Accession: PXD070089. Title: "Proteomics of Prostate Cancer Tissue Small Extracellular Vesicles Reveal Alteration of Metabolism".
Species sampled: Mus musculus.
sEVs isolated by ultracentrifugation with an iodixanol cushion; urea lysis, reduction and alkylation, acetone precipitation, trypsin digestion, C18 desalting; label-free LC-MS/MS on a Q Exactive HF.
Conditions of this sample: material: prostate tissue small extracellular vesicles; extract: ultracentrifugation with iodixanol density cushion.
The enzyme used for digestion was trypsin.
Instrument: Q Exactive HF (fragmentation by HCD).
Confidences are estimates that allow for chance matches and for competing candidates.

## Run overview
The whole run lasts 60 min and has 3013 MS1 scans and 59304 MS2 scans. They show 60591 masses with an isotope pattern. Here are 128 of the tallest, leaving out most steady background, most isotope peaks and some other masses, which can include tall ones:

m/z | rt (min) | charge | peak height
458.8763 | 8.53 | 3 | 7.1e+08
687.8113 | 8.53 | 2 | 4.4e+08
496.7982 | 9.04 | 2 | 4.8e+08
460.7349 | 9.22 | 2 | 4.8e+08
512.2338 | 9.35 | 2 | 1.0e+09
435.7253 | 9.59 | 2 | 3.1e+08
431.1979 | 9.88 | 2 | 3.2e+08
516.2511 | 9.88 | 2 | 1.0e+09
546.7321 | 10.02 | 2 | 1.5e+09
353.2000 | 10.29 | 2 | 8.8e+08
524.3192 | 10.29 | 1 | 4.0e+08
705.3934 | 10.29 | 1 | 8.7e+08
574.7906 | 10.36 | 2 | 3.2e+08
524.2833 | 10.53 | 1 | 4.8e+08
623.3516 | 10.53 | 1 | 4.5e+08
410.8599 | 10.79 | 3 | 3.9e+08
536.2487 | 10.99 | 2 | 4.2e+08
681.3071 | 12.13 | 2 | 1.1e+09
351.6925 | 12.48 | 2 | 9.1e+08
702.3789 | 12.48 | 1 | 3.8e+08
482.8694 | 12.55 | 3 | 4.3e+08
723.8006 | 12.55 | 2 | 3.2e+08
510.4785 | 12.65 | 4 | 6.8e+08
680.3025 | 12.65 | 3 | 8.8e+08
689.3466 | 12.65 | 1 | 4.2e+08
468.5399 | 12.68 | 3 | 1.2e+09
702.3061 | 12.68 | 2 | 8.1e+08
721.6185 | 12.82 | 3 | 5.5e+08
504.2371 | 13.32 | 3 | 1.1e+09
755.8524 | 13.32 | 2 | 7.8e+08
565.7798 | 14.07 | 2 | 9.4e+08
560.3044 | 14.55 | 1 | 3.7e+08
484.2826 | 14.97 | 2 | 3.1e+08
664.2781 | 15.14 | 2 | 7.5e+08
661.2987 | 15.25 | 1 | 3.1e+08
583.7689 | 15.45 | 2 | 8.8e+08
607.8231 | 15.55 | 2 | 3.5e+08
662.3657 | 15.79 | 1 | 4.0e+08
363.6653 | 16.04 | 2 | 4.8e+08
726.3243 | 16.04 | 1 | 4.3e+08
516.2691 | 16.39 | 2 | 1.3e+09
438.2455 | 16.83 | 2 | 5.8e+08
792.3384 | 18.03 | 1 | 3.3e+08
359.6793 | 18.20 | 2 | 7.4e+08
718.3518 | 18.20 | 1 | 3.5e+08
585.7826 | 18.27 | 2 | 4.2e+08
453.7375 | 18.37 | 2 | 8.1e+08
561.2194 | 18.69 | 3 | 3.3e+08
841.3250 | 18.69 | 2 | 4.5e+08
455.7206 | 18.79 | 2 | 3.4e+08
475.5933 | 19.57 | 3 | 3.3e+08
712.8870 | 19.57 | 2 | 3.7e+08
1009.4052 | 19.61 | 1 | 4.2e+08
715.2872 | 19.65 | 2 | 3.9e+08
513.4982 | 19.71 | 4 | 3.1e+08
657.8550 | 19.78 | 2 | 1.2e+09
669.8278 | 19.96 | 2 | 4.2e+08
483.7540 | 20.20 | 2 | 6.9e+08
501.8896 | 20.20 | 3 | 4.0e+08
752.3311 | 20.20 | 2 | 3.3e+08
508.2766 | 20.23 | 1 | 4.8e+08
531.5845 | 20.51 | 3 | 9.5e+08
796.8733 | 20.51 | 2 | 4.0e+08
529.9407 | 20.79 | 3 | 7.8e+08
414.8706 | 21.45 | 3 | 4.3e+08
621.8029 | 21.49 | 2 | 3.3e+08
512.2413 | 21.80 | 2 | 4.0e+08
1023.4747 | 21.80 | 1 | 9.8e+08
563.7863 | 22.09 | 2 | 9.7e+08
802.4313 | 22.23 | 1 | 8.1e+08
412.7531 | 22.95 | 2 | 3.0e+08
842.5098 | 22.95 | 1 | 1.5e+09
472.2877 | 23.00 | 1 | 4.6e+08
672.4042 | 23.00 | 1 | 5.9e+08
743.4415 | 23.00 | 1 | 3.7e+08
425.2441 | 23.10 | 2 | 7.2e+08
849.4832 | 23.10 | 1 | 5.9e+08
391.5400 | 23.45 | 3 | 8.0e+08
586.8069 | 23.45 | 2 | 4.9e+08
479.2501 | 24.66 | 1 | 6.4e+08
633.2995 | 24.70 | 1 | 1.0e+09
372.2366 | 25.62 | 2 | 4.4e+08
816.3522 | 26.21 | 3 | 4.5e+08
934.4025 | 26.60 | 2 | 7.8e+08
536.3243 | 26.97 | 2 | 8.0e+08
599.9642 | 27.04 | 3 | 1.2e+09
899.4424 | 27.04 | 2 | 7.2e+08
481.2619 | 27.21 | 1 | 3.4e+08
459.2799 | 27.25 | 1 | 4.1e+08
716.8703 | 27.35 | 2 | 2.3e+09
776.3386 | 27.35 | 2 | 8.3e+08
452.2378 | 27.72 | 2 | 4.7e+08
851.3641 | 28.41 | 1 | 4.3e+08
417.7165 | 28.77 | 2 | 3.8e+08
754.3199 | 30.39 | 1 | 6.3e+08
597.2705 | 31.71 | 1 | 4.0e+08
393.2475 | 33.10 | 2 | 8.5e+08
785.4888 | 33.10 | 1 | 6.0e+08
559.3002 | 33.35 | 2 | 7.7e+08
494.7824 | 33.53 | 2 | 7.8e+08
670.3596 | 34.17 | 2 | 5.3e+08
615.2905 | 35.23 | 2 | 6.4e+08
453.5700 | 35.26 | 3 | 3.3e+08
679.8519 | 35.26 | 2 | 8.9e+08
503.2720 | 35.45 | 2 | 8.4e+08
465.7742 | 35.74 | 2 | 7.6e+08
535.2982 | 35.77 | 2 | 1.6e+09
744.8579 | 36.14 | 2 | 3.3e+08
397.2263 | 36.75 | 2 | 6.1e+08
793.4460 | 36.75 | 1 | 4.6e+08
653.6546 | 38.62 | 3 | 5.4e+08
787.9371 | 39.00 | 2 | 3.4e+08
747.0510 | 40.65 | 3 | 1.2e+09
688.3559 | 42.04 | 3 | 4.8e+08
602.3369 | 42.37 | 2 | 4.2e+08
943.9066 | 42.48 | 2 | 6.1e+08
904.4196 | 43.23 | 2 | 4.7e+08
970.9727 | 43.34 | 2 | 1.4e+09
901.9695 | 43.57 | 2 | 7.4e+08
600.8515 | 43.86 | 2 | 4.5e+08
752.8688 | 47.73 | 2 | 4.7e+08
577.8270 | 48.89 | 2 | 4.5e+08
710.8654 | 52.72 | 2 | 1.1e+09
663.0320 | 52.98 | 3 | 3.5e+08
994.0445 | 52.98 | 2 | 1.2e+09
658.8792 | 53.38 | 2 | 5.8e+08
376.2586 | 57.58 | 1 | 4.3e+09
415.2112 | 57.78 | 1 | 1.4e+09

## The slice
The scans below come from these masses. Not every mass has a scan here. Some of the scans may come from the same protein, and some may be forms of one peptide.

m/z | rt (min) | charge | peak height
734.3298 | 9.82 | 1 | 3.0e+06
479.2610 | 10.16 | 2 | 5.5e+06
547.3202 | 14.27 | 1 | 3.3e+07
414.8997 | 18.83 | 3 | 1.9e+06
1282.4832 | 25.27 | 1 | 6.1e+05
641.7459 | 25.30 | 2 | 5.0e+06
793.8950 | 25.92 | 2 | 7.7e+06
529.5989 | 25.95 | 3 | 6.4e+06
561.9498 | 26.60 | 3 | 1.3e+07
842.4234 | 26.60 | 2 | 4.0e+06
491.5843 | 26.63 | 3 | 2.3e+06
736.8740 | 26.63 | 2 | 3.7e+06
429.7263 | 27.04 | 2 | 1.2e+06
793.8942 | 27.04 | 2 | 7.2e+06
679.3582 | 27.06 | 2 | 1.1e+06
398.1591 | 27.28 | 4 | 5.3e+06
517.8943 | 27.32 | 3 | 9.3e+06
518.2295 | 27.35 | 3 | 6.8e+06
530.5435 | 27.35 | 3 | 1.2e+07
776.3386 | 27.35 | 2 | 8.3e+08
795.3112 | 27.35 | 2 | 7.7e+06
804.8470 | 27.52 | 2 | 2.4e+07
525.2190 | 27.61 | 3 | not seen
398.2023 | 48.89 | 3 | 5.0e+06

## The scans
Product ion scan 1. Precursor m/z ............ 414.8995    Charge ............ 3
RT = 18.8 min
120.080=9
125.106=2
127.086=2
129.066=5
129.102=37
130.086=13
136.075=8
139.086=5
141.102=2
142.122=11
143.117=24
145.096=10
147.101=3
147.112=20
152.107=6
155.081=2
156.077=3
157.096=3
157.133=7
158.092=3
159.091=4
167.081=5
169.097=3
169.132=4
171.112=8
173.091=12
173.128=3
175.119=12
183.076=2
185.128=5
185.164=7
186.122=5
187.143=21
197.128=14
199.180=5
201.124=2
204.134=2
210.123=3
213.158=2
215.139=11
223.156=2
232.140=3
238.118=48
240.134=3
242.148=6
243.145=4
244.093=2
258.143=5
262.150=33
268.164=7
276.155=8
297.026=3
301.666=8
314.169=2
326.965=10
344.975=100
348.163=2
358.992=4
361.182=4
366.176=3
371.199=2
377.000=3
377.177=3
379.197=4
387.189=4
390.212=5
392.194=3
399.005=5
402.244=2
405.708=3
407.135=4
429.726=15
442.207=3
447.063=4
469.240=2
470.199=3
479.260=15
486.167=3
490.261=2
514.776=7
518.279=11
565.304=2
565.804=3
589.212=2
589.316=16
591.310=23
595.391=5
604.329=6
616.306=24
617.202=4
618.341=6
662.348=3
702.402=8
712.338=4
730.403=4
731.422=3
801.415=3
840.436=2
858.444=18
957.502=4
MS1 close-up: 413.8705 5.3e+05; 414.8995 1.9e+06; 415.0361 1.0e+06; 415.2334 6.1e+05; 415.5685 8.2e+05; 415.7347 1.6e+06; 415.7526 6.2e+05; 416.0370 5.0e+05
Fragment matches: y1 = 147.112, y3 = 390.212, y5 = 616.306, y7 = 801.415, y8 = 858.444, y8^2 = 429.726, y9^2 = 479.260, y10^2 = 514.776, y11^2 = 565.304, b2 = 215.139, y1-18 = 129.102, y1-17 = 130.086, y8-18 = 840.436, b2-18 = 197.128, b3-18 = 268.164, a2 = 187.143, internal GGK = 243.145, internal PEGW = 470.199, Imm-W = 159.091, y11^2 iso1 = 565.804
Assignment: LTAVGGKPEGWK (firm)
Source protein: Mucin-2 (Fcgbpl1, E9PVG8)

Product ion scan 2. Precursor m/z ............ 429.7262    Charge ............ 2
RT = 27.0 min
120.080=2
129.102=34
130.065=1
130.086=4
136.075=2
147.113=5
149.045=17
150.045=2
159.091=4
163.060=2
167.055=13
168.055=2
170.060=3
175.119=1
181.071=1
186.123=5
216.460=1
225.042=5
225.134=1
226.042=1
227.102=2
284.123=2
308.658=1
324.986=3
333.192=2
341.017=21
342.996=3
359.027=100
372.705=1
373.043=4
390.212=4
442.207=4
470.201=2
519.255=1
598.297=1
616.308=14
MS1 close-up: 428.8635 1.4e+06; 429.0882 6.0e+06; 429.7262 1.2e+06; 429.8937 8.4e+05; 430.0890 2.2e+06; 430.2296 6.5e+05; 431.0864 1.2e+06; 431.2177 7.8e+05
Compared with scan 1, the neutral mass is about 384.24 Da lighter. Recurring here: that scan's y1, y3 and y5.
Fragment matches: y1 = 147.113, y2 = 333.192, y3 = 390.212, y4 = 519.255, y5 = 616.308, y5^2 = 308.658, y6^2 = 372.705, y1-18 = 129.102, y1-17 = 130.086, y5-18 = 598.297, b3-18 = 225.134, Imm-W = 159.091
Assignment: GGKPEGWK (good)
Source protein: Mucin-2 (Fcgbpl1, E9PVG8)

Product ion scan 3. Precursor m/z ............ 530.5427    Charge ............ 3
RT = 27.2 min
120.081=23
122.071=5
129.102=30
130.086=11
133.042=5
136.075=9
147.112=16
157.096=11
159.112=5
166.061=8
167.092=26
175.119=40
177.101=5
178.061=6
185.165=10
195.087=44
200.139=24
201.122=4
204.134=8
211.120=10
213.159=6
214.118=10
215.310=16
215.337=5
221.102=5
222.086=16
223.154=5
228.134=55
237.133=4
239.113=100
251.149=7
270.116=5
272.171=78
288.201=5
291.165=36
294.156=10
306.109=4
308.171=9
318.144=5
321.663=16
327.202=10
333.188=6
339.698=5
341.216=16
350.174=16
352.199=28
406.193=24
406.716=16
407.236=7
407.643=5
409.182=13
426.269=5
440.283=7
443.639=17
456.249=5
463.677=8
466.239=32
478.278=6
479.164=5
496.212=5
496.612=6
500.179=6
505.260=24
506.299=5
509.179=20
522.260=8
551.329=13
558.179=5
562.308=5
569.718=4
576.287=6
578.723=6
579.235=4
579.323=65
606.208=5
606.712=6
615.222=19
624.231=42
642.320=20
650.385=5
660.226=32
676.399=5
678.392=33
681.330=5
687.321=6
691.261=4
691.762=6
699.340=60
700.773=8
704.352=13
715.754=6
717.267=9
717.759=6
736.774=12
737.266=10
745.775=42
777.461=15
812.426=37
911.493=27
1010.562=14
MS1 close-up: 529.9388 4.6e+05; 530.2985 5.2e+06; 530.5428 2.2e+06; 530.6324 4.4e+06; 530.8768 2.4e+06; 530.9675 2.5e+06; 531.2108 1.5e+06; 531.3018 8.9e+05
Fragment matches: y1 = 175.119, y2 = 288.201, y4 = 576.287, y5 = 704.352, y9^2 = 615.222, y11^2 = 717.267, y12^2 = 745.775, b2 = 157.096, b3 = 214.118, y5-17 = 687.321, y8-17^2 = 558.179, y9-18^2 = 606.208, y9-17^2 = 606.712, y12-18^2 = 736.774, y12-17^2 = 737.266, a2 = 129.102, Imm-F = 120.081, Imm-C(cam) = 133.042
Assignment: VGGFPDC[Carbamidomethyl]DQC[Carbamidomethyl]QLR plus a calcium ion in place of two protons (+37.947 Da), site not determined (good)
Source protein: Mucin-2 (Fcgbpl1, E9PVG8)

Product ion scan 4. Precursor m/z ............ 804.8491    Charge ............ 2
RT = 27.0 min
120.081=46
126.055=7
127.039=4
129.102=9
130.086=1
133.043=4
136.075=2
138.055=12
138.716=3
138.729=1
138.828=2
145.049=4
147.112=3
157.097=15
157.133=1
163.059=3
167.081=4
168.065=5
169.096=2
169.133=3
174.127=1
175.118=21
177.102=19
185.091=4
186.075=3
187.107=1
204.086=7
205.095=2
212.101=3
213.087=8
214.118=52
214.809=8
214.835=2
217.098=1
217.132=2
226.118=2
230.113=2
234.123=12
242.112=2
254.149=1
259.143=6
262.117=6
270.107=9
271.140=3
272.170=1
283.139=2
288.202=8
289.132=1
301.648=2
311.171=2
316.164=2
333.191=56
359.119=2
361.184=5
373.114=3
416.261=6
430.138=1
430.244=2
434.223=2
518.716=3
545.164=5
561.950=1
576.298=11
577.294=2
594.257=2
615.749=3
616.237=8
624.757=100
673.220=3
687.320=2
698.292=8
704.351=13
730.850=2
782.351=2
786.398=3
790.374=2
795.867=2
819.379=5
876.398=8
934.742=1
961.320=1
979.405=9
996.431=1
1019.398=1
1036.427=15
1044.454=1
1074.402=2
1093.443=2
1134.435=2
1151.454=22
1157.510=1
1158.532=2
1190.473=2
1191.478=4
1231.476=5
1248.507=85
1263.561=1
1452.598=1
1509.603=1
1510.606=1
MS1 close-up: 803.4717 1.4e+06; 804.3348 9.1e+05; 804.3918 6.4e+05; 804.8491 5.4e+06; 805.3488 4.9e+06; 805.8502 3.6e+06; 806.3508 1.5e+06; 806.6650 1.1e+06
Against scan 3, the neutral mass is about 19.08 Da heavier. Shared peaks include that scan's b2, b3, y1, y2 and y5. Moved by the same mass, divided by the ion's charge: scan 3's y9^2 to 624.757.
Fragment matches: y1 = 175.118, y2 = 288.202, y3 = 416.261, y5 = 704.351, y6 = 876.398, y7 = 1036.427, y7^2 = 518.716, y8 = 1151.454, y9 = 1248.507, y9^2 = 624.757, y10^2 = 698.292, y11 = 1452.598, b2 = 157.097, b3 = 214.118, b4 = 361.184, y5-17 = 687.320, y7-17 = 1019.398, y8-17 = 1134.435, y9-17 = 1231.476, y9-18^2 = 615.749, a2 = 129.102, a4 = 333.191, internal GF-28 = 177.102, internal PD-28 = 185.091, internal GF = 205.095, internal PD = 213.087, internal GGF = 262.117, internal PDC[Carbamidomethyl] = 373.114, internal PDC[Carbamidomethyl]D[Carbamidomethyl] = 545.164, internal PDC[Carbamidomethyl]D[Carbamidomethyl]Q = 673.220, Imm-F = 120.081, Imm-C(cam) = 133.043
Assignment: VGGFPDC[Carbamidomethyl]D[Carbamidomethyl]QC[Carbamidomethyl]QLR (fair)
Source protein: Mucin-2 (Fcgbpl1, E9PVG8), if the peptide is right

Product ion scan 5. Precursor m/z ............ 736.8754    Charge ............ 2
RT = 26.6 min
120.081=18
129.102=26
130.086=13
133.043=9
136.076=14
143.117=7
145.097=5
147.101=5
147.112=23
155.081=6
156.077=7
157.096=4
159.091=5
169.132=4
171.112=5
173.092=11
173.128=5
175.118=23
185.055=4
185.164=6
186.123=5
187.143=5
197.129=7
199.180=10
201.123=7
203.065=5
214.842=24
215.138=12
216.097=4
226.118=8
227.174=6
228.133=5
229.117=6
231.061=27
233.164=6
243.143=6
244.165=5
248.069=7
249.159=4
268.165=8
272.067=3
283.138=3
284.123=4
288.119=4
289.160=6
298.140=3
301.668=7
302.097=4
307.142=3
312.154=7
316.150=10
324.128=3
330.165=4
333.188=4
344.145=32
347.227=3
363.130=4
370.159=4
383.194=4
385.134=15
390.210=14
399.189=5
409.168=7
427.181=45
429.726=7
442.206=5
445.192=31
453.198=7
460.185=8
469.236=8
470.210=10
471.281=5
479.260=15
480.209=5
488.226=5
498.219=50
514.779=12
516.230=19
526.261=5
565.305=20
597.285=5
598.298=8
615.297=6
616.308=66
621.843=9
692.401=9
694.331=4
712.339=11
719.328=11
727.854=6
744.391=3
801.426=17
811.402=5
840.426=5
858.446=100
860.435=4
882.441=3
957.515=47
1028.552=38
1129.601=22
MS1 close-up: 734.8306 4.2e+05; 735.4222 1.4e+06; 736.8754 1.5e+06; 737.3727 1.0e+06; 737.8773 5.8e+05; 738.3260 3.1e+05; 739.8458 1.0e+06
Relative to scan 1, this peptide measures about 230.06 Da heavier. Recurring here: scan 1's y3, y5, y7, y8, y8^2, y9^2, y10^2 and y11^2. Shifted by that mass: that scan's b2 to 445.192 (b4 here).
Fragment matches: y1 = 147.112, y2 = 333.188, y3 = 390.210, y5 = 616.308, y7 = 801.426, y8 = 858.446, y8^2 = 429.726, y9 = 957.515, y9^2 = 479.260, y10 = 1028.552, y10^2 = 514.779, y11 = 1129.601, y11^2 = 565.305, y12^2 = 621.843, b2 = 231.061, b3 = 344.145, b4 = 445.192, b5 = 516.230, b6 = 615.297, y1-18 = 129.102, y1-17 = 130.086, y5-18 = 598.298, b4-18 = 427.181, b5-18 = 498.219, b6-18 = 597.285, b10-17^2 = 469.236, a2 = 203.065, a3 = 316.150, internal AV-28 = 143.117, internal TA-28 = 145.097, internal TA-18 = 155.081, internal VG = 157.096, internal AV = 171.112, internal TA = 173.092, internal GK = 186.123, internal LT-28 = 187.143, internal LT-18 = 197.129, internal DL-28 = 201.123, internal LT = 215.138, internal AVG = 228.133, internal DL = 229.117, internal GGK = 243.143, internal PEG = 284.123, internal DLT-18 = 312.154, internal DLT = 330.165, Imm-W = 159.091
Assignment: DDLTAVGGKPEGWK (firm)
Source protein: Mucin-2 (Fcgbpl1, E9PVG8)

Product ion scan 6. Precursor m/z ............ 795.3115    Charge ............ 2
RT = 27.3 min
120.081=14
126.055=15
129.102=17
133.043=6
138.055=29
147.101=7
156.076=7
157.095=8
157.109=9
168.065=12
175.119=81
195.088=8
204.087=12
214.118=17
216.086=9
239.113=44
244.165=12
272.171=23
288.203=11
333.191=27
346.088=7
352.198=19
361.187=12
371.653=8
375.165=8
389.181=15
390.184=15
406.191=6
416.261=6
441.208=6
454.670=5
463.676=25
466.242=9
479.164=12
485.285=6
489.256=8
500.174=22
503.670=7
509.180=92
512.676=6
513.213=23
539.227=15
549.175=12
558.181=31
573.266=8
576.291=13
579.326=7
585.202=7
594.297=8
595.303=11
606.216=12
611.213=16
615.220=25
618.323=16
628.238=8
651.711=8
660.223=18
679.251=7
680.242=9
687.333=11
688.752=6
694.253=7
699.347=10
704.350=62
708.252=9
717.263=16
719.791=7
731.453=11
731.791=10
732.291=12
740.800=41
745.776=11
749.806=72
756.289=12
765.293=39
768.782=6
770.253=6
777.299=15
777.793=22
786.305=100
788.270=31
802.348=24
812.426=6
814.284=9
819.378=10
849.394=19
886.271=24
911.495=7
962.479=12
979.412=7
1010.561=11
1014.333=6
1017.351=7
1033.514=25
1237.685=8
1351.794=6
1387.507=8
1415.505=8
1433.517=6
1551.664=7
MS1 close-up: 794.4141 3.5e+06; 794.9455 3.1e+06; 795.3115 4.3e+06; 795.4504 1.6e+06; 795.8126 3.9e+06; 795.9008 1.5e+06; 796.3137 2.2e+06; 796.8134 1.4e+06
Same neutral mass as scan 3, in a different charge state and at about the same time. Recurring here: scan 3's b3, y1, y2, y4, y5, y9^2, y11^2 and y12^2.
Fragment matches: y1 = 175.119, y2 = 288.203, y3 = 416.261, y4 = 576.291, y5 = 704.350, y6 = 819.378, y7 = 979.412, y9^2 = 615.220, y10^2 = 688.752, y11 = 1433.517, y11^2 = 717.263, y12^2 = 745.776, b2 = 157.095, b3 = 214.118, b4 = 361.187, b6 = 611.213, b8 = 886.271, b9 = 1014.333, b12 = 1415.505, y1-18 = 157.109, y6-17 = 802.348, y8-17^2 = 558.181, y9-18^2 = 606.216, y10-17^2 = 680.242, a2 = 129.102, a4 = 333.191, a12 = 1387.507, prec-18^2 = 786.305, Imm-F = 120.081, Imm-C(cam) = 133.043
Assignment: VGGFPDC[Carbamidomethyl]DQC[Carbamidomethyl]QLR with a calcium ion in place of two protons (+37.947 Da) (unlocalised) (good)
Source protein: Mucin-2 (Fcgbpl1, E9PVG8)

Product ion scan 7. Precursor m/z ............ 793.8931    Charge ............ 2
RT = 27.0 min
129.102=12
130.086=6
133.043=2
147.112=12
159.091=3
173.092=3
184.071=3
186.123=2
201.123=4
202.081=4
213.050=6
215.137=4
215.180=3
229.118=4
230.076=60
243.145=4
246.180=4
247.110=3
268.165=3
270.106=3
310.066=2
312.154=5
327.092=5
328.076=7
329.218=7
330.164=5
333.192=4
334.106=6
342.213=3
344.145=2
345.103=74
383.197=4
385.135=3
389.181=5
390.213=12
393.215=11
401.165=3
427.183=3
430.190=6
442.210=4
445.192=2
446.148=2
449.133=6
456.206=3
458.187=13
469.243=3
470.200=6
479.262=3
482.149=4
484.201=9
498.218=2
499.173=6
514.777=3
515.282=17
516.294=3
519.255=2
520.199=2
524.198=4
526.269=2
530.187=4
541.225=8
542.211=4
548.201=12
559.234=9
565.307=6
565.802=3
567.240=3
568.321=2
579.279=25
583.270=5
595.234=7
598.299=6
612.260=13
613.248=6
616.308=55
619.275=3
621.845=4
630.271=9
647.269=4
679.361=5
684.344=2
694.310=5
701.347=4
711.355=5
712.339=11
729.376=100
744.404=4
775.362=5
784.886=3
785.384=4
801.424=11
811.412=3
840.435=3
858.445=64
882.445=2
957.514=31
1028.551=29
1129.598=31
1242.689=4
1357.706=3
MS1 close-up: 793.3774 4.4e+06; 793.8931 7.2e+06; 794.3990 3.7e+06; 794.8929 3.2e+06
Against scan 5, this peptide measures about 114.04 Da heavier. The peaks in common include that scan's y8, y9, y9^2, y10, y10^2, y11, y11^2 and y12^2. Moved by the same mass: that scan's b2 to 345.103 (b3 here), b3 to 458.187 (b4 here), b4 to 559.234 (b5 here), b5 to 630.271 (b6 here).
Fragment matches: y1 = 147.112, y2 = 333.192, y3 = 390.213, y4 = 519.255, y5 = 616.308, y6 = 744.404, y7 = 801.424, y8 = 858.445, y9 = 957.514, y9^2 = 479.262, y10 = 1028.551, y10^2 = 514.777, y11 = 1129.598, y11^2 = 565.307, y12 = 1242.689, y12^2 = 621.845, y13 = 1357.706, y13^2 = 679.361, b2 = 230.076, b3 = 345.103, b4 = 458.187, b5 = 559.234, b6 = 630.271, y1-18 = 129.102, y1-17 = 130.086, y5-18 = 598.299, y8-18 = 840.435, b2-17 = 213.050, b3-18 = 327.092, b3-17 = 328.076, b5-18 = 541.225, b5-17 = 542.211, b6-18 = 612.260, b6-17 = 613.248, a2 = 202.081, a4 = 430.190, prec-18^2 = 784.886, prec-17^2 = 785.384, internal TA = 173.092, internal GK = 186.123, internal DL-28 = 201.123, internal LT = 215.137, internal DL = 229.118, internal GGK = 243.145, internal DLT-18 = 312.154, internal DLT = 330.164, internal VGGK = 342.213, internal DDL = 344.145, internal DDLT = 445.192, internal PEGW = 470.200, Imm-W = 159.091
Assignment: NDDLTAVGGKPEGWK (firm)
Source protein: Mucin-2 (Fcgbpl1, E9PVG8)

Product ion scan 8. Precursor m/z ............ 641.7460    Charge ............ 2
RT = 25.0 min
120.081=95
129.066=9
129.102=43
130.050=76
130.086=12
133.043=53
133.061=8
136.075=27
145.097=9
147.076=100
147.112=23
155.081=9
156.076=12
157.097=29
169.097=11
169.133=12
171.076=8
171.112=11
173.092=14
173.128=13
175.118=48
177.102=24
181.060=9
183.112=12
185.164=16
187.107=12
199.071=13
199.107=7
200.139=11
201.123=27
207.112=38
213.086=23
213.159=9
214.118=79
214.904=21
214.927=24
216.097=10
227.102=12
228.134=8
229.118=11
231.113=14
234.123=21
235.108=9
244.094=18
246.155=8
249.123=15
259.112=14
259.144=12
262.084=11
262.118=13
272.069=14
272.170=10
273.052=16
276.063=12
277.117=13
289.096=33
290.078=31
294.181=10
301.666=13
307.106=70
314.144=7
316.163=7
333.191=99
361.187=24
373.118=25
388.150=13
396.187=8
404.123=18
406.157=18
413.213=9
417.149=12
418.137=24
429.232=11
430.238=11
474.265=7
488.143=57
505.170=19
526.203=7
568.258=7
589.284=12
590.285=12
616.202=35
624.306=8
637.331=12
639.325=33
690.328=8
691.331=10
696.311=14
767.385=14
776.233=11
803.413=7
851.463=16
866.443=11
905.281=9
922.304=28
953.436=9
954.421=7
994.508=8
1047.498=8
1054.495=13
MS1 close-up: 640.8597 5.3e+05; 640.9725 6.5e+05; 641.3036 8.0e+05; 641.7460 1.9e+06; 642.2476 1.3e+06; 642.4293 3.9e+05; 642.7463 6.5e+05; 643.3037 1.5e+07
Compared with scan 6, this peptide measures about 307.13 Da lighter. Recurring here: scan 6's b2, b3 and b4.
Fragment matches: y1 = 147.076, y2 = 307.106, y7 = 922.304, b2 = 157.097, b3 = 214.118, b4 = 361.187, y1-18 = 129.066, y1-17 = 130.050, y2-18 = 289.096, y2-17 = 290.078, y3-17 = 418.137, y7-17 = 905.281, a2 = 129.102, a4 = 333.191, internal GGF = 262.118, internal PDC[Carbamidomethyl] = 373.118, internal C[Carbamidomethyl]DQ = 404.123, internal PDC[Carbamidomethyl]D = 488.143, internal PDC[Carbamidomethyl]DQ = 616.202, internal PDC[Carbamidomethyl]DQC[Carbamidomethyl] = 776.233, Imm-F = 120.081, Imm-C(cam) = 133.043
Assignment: VGGFPDC[Carbamidomethyl]DQC[Carbamidomethyl]Q (firm)
Source protein: Mucin-2 (Fcgbpl1, E9PVG8)

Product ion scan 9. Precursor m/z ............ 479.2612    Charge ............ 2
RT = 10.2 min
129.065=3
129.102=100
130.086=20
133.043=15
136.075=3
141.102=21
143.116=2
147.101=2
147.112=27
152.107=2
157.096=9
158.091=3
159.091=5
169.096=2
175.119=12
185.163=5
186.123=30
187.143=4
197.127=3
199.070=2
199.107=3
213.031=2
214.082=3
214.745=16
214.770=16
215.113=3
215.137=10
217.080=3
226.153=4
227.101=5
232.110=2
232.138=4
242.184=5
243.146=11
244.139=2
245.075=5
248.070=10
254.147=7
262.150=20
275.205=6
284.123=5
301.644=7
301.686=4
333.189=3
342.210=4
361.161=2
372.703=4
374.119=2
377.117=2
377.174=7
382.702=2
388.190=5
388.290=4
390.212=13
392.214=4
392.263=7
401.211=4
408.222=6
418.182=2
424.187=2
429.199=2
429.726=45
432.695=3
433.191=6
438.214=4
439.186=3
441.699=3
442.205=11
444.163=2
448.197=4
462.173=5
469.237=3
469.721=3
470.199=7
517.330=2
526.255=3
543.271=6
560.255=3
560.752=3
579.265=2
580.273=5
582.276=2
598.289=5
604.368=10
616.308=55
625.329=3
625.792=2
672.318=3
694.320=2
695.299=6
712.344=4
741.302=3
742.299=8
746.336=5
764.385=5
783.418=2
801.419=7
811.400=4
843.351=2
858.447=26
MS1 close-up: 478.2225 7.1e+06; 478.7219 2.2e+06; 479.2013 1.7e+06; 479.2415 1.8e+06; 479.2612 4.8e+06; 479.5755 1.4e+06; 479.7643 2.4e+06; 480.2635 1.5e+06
Against scan 2, this peptide measures about 99.07 Da heavier. Recurring here: scan 2's y1, y2, y3, y5 and y6^2.
Fragment matches: y1 = 147.112, y2 = 333.189, y3 = 390.212, y5 = 616.308, y6^2 = 372.703, y7 = 801.419, y7^2 = 401.211, y8 = 858.447, y8^2 = 429.726, b2 = 157.096, b4 = 342.210, b7 = 625.329, b8 = 811.400, y1-17 = 130.086, y5-18 = 598.289, y7-18 = 783.418, y7-18^2 = 392.214, a2 = 129.102, a3 = 186.123, internal PE-28 = 199.107, internal KP = 226.153, internal PE = 227.101, internal GGK = 243.146, internal PEG = 284.123, internal PEGW = 470.199, Imm-W = 159.091
Assignment: VGGKPEGWK (firm)
Source protein: Mucin-2 (Fcgbpl1, E9PVG8)

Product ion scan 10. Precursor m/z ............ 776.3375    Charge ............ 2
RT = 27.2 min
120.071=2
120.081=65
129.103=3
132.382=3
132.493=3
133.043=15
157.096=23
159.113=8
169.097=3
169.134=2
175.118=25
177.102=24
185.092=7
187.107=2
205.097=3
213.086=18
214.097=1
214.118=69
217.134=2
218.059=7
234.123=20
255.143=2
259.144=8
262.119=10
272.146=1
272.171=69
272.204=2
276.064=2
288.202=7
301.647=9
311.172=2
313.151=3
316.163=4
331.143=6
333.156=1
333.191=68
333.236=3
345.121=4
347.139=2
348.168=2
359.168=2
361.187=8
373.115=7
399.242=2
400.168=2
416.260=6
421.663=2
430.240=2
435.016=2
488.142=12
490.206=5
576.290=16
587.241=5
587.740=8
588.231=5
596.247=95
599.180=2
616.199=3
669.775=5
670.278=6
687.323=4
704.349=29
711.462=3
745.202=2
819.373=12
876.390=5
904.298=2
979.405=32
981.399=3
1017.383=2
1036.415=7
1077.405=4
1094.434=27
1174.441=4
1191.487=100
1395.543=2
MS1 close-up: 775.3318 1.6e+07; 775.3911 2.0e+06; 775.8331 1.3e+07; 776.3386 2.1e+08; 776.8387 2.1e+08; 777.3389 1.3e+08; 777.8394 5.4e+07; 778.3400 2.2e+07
Compared with scan 3, this peptide measures about 37.95 Da lighter. Shared peaks include that scan's b2, b3, y1, y2, y4 and y5. Moved by the same mass, divided by the ion's charge: scan 3's y9^2 to 596.247.
Fragment matches: y1 = 175.118, y2 = 288.202, y3 = 416.260, y4 = 576.290, y5 = 704.349, y6 = 819.373, y7 = 979.405, y7^2 = 490.206, y8 = 1094.434, y9 = 1191.487, y9^2 = 596.247, y10^2 = 669.775, b2 = 157.096, b3 = 214.118, b4 = 361.187, y5-17 = 687.323, y8-17 = 1077.405, y9-18^2 = 587.241, a2 = 129.103, a4 = 333.191, internal GF-28 = 177.102, internal PD-28 = 185.092, internal GF = 205.097, internal PD = 213.086, internal GGF = 262.119, internal DC[Carbamidomethyl] = 276.064, internal GGFP = 359.168, internal PDC[Carbamidomethyl] = 373.115, internal PDC[Carbamidomethyl]D = 488.142, internal PDC[Carbamidomethyl]DQ = 616.199, Imm-F = 120.081, Imm-C(cam) = 133.043, y10^2 iso1 = 670.278
Assignment: VGGFPDC[Carbamidomethyl]DQC[Carbamidomethyl]QLR (firm)
Source protein: Mucin-2 (Fcgbpl1, E9PVG8)

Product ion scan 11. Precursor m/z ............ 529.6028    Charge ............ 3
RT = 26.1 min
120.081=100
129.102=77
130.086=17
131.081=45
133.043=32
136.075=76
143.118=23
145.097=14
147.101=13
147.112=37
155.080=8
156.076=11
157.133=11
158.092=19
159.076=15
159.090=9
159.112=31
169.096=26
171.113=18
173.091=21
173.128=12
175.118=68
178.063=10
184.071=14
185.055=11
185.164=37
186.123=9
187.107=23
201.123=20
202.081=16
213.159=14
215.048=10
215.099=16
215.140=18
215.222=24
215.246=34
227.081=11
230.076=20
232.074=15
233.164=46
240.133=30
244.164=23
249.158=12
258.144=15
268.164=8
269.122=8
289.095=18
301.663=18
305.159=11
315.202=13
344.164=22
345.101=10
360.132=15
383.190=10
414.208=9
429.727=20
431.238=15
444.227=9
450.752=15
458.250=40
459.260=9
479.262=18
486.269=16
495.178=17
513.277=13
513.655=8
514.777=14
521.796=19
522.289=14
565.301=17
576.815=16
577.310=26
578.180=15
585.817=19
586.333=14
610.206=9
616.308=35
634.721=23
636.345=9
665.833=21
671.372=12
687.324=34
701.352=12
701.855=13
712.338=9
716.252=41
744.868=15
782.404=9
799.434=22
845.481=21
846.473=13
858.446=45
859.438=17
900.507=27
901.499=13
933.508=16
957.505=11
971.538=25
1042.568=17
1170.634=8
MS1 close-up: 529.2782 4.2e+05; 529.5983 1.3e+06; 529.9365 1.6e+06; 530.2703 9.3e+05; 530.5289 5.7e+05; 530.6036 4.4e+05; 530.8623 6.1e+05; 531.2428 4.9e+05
Same neutral mass as scan 7, at another charge. Shared peaks include scan 7's b3, y1, y5, y8, y9, y9^2, y10^2 and y11^2.
Fragment matches: y1 = 147.112, y5 = 616.308, y8 = 858.446, y8^2 = 429.727, y9 = 957.505, y9^2 = 479.262, y10^2 = 514.777, y11^2 = 565.301, b2 = 230.076, b3 = 345.101, y1-18 = 129.102, y1-17 = 130.086, a2 = 202.081, Imm-W = 159.090
Assignment: NDDLTAVGGKPEGWK (good)
Source protein: Mucin-2 (Fcgbpl1, E9PVG8)

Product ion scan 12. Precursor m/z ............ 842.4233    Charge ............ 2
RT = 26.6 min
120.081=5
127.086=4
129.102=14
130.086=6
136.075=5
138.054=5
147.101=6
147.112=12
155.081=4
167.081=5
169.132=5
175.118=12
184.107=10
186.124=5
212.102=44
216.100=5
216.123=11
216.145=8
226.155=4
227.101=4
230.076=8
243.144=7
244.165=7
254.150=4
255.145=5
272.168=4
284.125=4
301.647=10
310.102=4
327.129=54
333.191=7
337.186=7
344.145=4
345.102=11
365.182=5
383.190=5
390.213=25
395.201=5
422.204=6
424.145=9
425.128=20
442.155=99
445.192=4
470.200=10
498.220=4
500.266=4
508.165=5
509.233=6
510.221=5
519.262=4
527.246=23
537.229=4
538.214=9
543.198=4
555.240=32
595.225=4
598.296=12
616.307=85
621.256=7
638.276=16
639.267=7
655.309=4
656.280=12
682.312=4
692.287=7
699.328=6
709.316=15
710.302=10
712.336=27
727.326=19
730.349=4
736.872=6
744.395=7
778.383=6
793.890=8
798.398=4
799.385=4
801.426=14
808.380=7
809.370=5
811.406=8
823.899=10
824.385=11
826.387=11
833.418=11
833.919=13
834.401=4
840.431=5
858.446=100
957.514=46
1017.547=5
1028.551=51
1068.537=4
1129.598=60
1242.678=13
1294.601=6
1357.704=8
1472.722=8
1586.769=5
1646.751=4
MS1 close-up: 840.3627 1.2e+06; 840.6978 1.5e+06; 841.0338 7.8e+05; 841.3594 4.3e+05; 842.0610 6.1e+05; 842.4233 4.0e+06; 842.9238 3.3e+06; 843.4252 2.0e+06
Against scan 11, this peptide measures about 97.05 Da heavier. Recurring here: that scan's y1, y5, y8 and y9. Moved by the same mass: scan 11's b2 to 327.129 (b3 here), b3 to 442.155 (b4 here).
Fragment matches: y1 = 147.112, y2 = 333.191, y3 = 390.213, y4 = 519.262, y5 = 616.307, y6 = 744.395, y7 = 801.426, y8 = 858.446, y9 = 957.514, y10 = 1028.551, y11 = 1129.598, y12 = 1242.678, y13 = 1357.704, y14 = 1472.722, y14^2 = 736.872, y15 = 1586.769, y15^2 = 793.890, b2 = 212.102, b3 = 327.129, b4 = 442.155, b5 = 555.240, b6 = 656.280, b7 = 727.326, b8 = 826.387, b11 = 1068.537, y1-18 = 129.102, y1-17 = 130.086, y5-18 = 598.296, y8-18 = 840.431, b3-17 = 310.102, b4-18 = 424.145, b4-17 = 425.128, b5-18 = 537.229, b5-17 = 538.214, b6-18 = 638.276, b6-17 = 639.267, b7-18 = 709.316, b7-17 = 710.302, b8-18 = 808.380, b8-17 = 809.370, a2 = 184.107, a5 = 527.246, a7 = 699.328, a8 = 798.398, prec-18^2 = 833.418, internal GK = 186.124, internal KP = 226.155, internal PE = 227.101, internal ND = 230.076, internal GGK = 243.144, internal PEG = 284.125, internal DDL = 344.145, internal NDD = 345.102, internal DDLT = 445.192, internal PEGW = 470.200, prec-18^2 iso1 = 833.919
Assignment: PNDDLTAVGGKPEGWK (firm)
Source protein: Mucin-2 (Fcgbpl1, E9PVG8)

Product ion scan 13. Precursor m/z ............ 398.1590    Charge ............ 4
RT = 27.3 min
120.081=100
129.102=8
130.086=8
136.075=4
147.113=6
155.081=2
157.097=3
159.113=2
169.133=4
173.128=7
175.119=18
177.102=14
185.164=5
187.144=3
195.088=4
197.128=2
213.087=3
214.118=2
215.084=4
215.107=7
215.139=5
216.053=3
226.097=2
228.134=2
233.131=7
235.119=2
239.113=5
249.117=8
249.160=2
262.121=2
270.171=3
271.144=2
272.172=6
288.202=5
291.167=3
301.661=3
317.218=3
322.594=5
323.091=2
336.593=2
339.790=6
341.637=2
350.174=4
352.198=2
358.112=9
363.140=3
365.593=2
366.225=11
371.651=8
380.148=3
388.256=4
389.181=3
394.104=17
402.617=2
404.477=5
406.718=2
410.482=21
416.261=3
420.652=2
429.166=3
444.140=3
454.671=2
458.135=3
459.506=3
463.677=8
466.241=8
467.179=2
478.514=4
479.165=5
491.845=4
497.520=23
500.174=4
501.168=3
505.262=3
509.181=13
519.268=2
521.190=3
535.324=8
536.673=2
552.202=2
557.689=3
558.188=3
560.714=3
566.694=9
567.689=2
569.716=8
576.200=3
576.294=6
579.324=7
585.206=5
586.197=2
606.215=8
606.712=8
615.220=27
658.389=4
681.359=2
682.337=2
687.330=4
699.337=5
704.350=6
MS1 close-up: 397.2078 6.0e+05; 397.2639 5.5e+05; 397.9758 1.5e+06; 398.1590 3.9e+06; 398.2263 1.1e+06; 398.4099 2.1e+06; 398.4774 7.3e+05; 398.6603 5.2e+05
The same neutral mass as scan 3, at another charge and at about the same time. A modification may sit on another residue here, which would move the fragments between the two sites. Recurring here: scan 3's b2, b3, y1, y2, y4, y5 and y9^2.
Fragment matches: y1 = 175.119, y2 = 288.202, y3 = 416.261, y4 = 576.294, y5 = 704.350, y6^2 = 429.166, y7^2 = 509.181, y8^2 = 566.694, y9^2 = 615.220, b2 = 157.097, b3 = 214.118, y5-17 = 687.330, y6-17^2 = 420.652, y7-18^2 = 500.174, y8-18^2 = 557.689, y9-18^2 = 606.215, y9-17^2 = 606.712, a2 = 129.102, internal GGF = 262.121, Imm-F = 120.081, y8-18^2 iso1 = 558.188
Assignment: VGGFPDC[Carbamidomethyl]DQC[Carbamidomethyl]QLR and a calcium ion in place of two protons (+37.947 Da), position not fixed by the fragments (good)
Source protein: Mucin-2 (Fcgbpl1, E9PVG8)

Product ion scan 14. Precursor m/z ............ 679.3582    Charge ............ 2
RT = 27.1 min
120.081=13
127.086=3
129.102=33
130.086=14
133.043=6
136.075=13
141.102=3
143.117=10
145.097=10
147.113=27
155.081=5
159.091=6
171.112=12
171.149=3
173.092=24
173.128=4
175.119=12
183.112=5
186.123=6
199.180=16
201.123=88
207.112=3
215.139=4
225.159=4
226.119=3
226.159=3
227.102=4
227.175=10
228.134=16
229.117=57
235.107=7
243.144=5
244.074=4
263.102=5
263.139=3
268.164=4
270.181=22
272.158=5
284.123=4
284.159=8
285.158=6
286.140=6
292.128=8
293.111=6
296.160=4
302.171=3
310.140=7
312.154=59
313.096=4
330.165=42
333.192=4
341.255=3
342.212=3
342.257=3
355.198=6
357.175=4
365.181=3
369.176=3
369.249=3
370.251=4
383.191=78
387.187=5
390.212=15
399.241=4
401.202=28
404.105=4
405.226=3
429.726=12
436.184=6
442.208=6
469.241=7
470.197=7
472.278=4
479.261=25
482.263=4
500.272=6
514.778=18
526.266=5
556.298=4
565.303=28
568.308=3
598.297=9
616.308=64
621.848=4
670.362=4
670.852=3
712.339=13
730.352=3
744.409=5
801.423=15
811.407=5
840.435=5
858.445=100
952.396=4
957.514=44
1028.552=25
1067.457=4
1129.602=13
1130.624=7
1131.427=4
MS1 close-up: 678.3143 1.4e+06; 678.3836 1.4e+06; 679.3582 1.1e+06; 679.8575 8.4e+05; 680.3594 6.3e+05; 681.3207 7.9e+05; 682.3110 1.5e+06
Against scan 1, the neutral mass is about 115.03 Da heavier. Shared peaks include scan 1's y3, y5, y7, y8, y8^2, y9^2, y10^2 and y11^2. Moved by the same mass: scan 1's b2 to 330.165 (b3 here).
Fragment matches: y1 = 147.113, y2 = 333.192, y3 = 390.212, y5 = 616.308, y6 = 744.409, y7 = 801.423, y8 = 858.445, y8^2 = 429.726, y9 = 957.514, y9^2 = 479.261, y10 = 1028.552, y10^2 = 514.778, y11 = 1129.602, y11^2 = 565.303, y12^2 = 621.848, b2 = 229.117, b3 = 330.165, b4 = 401.202, b5 = 500.272, y1-18 = 129.102, y1-17 = 130.086, y5-18 = 598.297, y8-18 = 840.435, y11-18^2 = 556.298, b3-18 = 312.154, b4-18 = 383.191, b5-18 = 482.263, a2 = 201.123, a3 = 302.171, a5 = 472.278, internal AV-28 = 143.117, internal TA-28 = 145.097, internal TA-18 = 155.081, internal AV = 171.112, internal TA = 173.092, internal GK = 186.123, internal LT = 215.139, internal PE = 227.102, internal AVG = 228.134, internal GGK = 243.144, internal TAV = 272.158, internal PEG = 284.123, internal AVGG = 285.158, internal VGGK = 342.212, internal KPE = 355.198, Imm-W = 159.091
Assignment: DLTAVGGKPEGWK (firm)
Source protein: Mucin-2 (Fcgbpl1, E9PVG8)

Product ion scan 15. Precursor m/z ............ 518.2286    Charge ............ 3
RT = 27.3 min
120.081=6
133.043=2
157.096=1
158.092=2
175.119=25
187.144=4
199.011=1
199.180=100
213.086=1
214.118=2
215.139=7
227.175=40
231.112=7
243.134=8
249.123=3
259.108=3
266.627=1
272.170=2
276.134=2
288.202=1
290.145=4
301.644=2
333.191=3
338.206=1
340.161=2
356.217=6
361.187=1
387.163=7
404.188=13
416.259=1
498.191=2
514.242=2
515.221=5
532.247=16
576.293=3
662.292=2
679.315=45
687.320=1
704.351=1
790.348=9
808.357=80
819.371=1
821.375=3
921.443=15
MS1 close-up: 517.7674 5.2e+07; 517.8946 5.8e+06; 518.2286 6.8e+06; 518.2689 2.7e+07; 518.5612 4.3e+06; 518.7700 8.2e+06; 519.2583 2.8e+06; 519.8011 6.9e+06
Fragment matches: y1 = 175.119, y2 = 288.202, y3 = 416.259, y4 = 576.293, y5 = 704.351, y6 = 819.371, b2 = 157.096, b3 = 214.118, b4 = 361.187, y1-17 = 158.092, y5-17 = 687.320, a4 = 333.191, Imm-F = 120.081, Imm-C(cam) = 133.043
Assignment: VGGFPDC[Carbamidomethyl]DQC[Carbamidomethyl]QLR with an M+1 precursor (good)
Source protein: Mucin-2 (Fcgbpl1, E9PVG8)

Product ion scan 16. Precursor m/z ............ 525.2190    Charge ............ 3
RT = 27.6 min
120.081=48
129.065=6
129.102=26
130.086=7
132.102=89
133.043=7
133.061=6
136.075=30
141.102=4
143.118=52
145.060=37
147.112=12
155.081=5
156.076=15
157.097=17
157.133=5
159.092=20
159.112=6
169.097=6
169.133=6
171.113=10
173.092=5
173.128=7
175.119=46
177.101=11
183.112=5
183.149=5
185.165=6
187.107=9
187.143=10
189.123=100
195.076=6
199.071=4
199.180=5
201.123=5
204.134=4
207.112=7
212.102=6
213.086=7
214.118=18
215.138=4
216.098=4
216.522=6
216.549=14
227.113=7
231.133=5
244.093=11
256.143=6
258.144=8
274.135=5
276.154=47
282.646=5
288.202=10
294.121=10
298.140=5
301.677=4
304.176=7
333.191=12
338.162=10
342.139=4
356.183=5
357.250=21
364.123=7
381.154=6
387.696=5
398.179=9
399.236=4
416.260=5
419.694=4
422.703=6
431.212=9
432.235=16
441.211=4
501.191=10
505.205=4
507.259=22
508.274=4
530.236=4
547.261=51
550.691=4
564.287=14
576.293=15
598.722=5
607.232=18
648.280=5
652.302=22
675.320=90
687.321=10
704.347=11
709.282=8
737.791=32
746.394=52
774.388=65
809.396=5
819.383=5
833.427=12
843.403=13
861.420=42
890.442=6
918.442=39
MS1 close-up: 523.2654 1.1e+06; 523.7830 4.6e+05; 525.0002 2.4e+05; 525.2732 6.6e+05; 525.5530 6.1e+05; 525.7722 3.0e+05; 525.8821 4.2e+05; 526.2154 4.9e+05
Against scan 10, this peptide measures about 21.97 Da heavier. Recurring here: that scan's b2, b3, y1, y2, y3, y4 and y5. Moved by the same mass, divided by the ion's charge: that scan's y9^2 to 607.232.
Fragment matches: y1 = 175.119, y2 = 288.202, y3 = 416.260, y4 = 576.293, y5 = 704.347, y9^2 = 607.232, y11^2 = 709.282, y12^2 = 737.791, b2 = 157.097, b3 = 214.118, y3-17 = 399.236, y5-17 = 687.321, y9-17^2 = 598.722, a2 = 129.102, Imm-F = 120.081, Imm-C(cam) = 133.043
Assignment: VGGFPDC[Carbamidomethyl]DQC[Carbamidomethyl]QLR + a sodium ion in place of a proton (+21.982 Da) (site open) (good)
Source protein: Mucin-2 (Fcgbpl1, E9PVG8)

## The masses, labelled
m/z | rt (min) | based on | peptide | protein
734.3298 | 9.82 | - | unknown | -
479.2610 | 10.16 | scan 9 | VGGKPEGWK | Fcgbpl1
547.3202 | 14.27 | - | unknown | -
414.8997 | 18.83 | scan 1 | LTAVGGKPEGWK | Fcgbpl1
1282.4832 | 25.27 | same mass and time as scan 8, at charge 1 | VGGFPDC[Carbamidomethyl]DQC[Carbamidomethyl]Q | Fcgbpl1
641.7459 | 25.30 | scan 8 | VGGFPDC[Carbamidomethyl]DQC[Carbamidomethyl]Q | Fcgbpl1
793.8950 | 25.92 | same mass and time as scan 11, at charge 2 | NDDLTAVGGKPEGWK | Fcgbpl1
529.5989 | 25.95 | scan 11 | NDDLTAVGGKPEGWK | Fcgbpl1
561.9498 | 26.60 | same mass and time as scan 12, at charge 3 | PNDDLTAVGGKPEGWK | Fcgbpl1
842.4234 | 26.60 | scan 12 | PNDDLTAVGGKPEGWK | Fcgbpl1
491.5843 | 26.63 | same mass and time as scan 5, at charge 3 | DDLTAVGGKPEGWK | Fcgbpl1
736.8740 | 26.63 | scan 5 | DDLTAVGGKPEGWK | Fcgbpl1
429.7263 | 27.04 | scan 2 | GGKPEGWK | Fcgbpl1
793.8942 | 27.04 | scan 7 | NDDLTAVGGKPEGWK | Fcgbpl1
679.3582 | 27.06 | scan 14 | DLTAVGGKPEGWK | Fcgbpl1
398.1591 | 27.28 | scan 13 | VGGFPDC[Carbamidomethyl]DQC[Carbamidomethyl]QLR with a calcium ion in place of two protons (+37.947 Da); the site is not settled | Fcgbpl1
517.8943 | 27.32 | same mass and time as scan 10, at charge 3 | VGGFPDC[Carbamidomethyl]DQC[Carbamidomethyl]QLR | Fcgbpl1
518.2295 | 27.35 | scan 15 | VGGFPDC[Carbamidomethyl]DQC[Carbamidomethyl]QLR with an M+1 precursor | Fcgbpl1
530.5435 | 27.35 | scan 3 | VGGFPDC[Carbamidomethyl]DQC[Carbamidomethyl]QLR with a calcium ion in place of two protons (+37.947 Da); the site is not settled | Fcgbpl1
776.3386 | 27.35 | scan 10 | VGGFPDC[Carbamidomethyl]DQC[Carbamidomethyl]QLR | Fcgbpl1
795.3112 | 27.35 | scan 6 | VGGFPDC[Carbamidomethyl]DQC[Carbamidomethyl]QLR and a calcium ion in place of two protons (+37.947 Da), position not fixed by the fragments | Fcgbpl1
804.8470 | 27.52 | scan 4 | VGGFPDC[Carbamidomethyl]D[Carbamidomethyl]QC[Carbamidomethyl]QLR (uncertain) | Fcgbpl1, if the peptide is right
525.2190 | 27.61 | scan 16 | VGGFPDC[Carbamidomethyl]DQC[Carbamidomethyl]QLR and a sodium ion in place of a proton (+21.982 Da), position not fixed by the fragments | Fcgbpl1
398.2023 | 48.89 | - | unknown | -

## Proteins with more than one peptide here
- Scans 1, 2, 3, 5, 6, 7, 8, 9, 10, 11, 12, 13, 14, 15 and 16: 9 peptides of Mucin-2 (Fcgbpl1, E9PVG8). These scans cover residues 1797-1825 of its 2581 residues. Scan 4 may belong here too.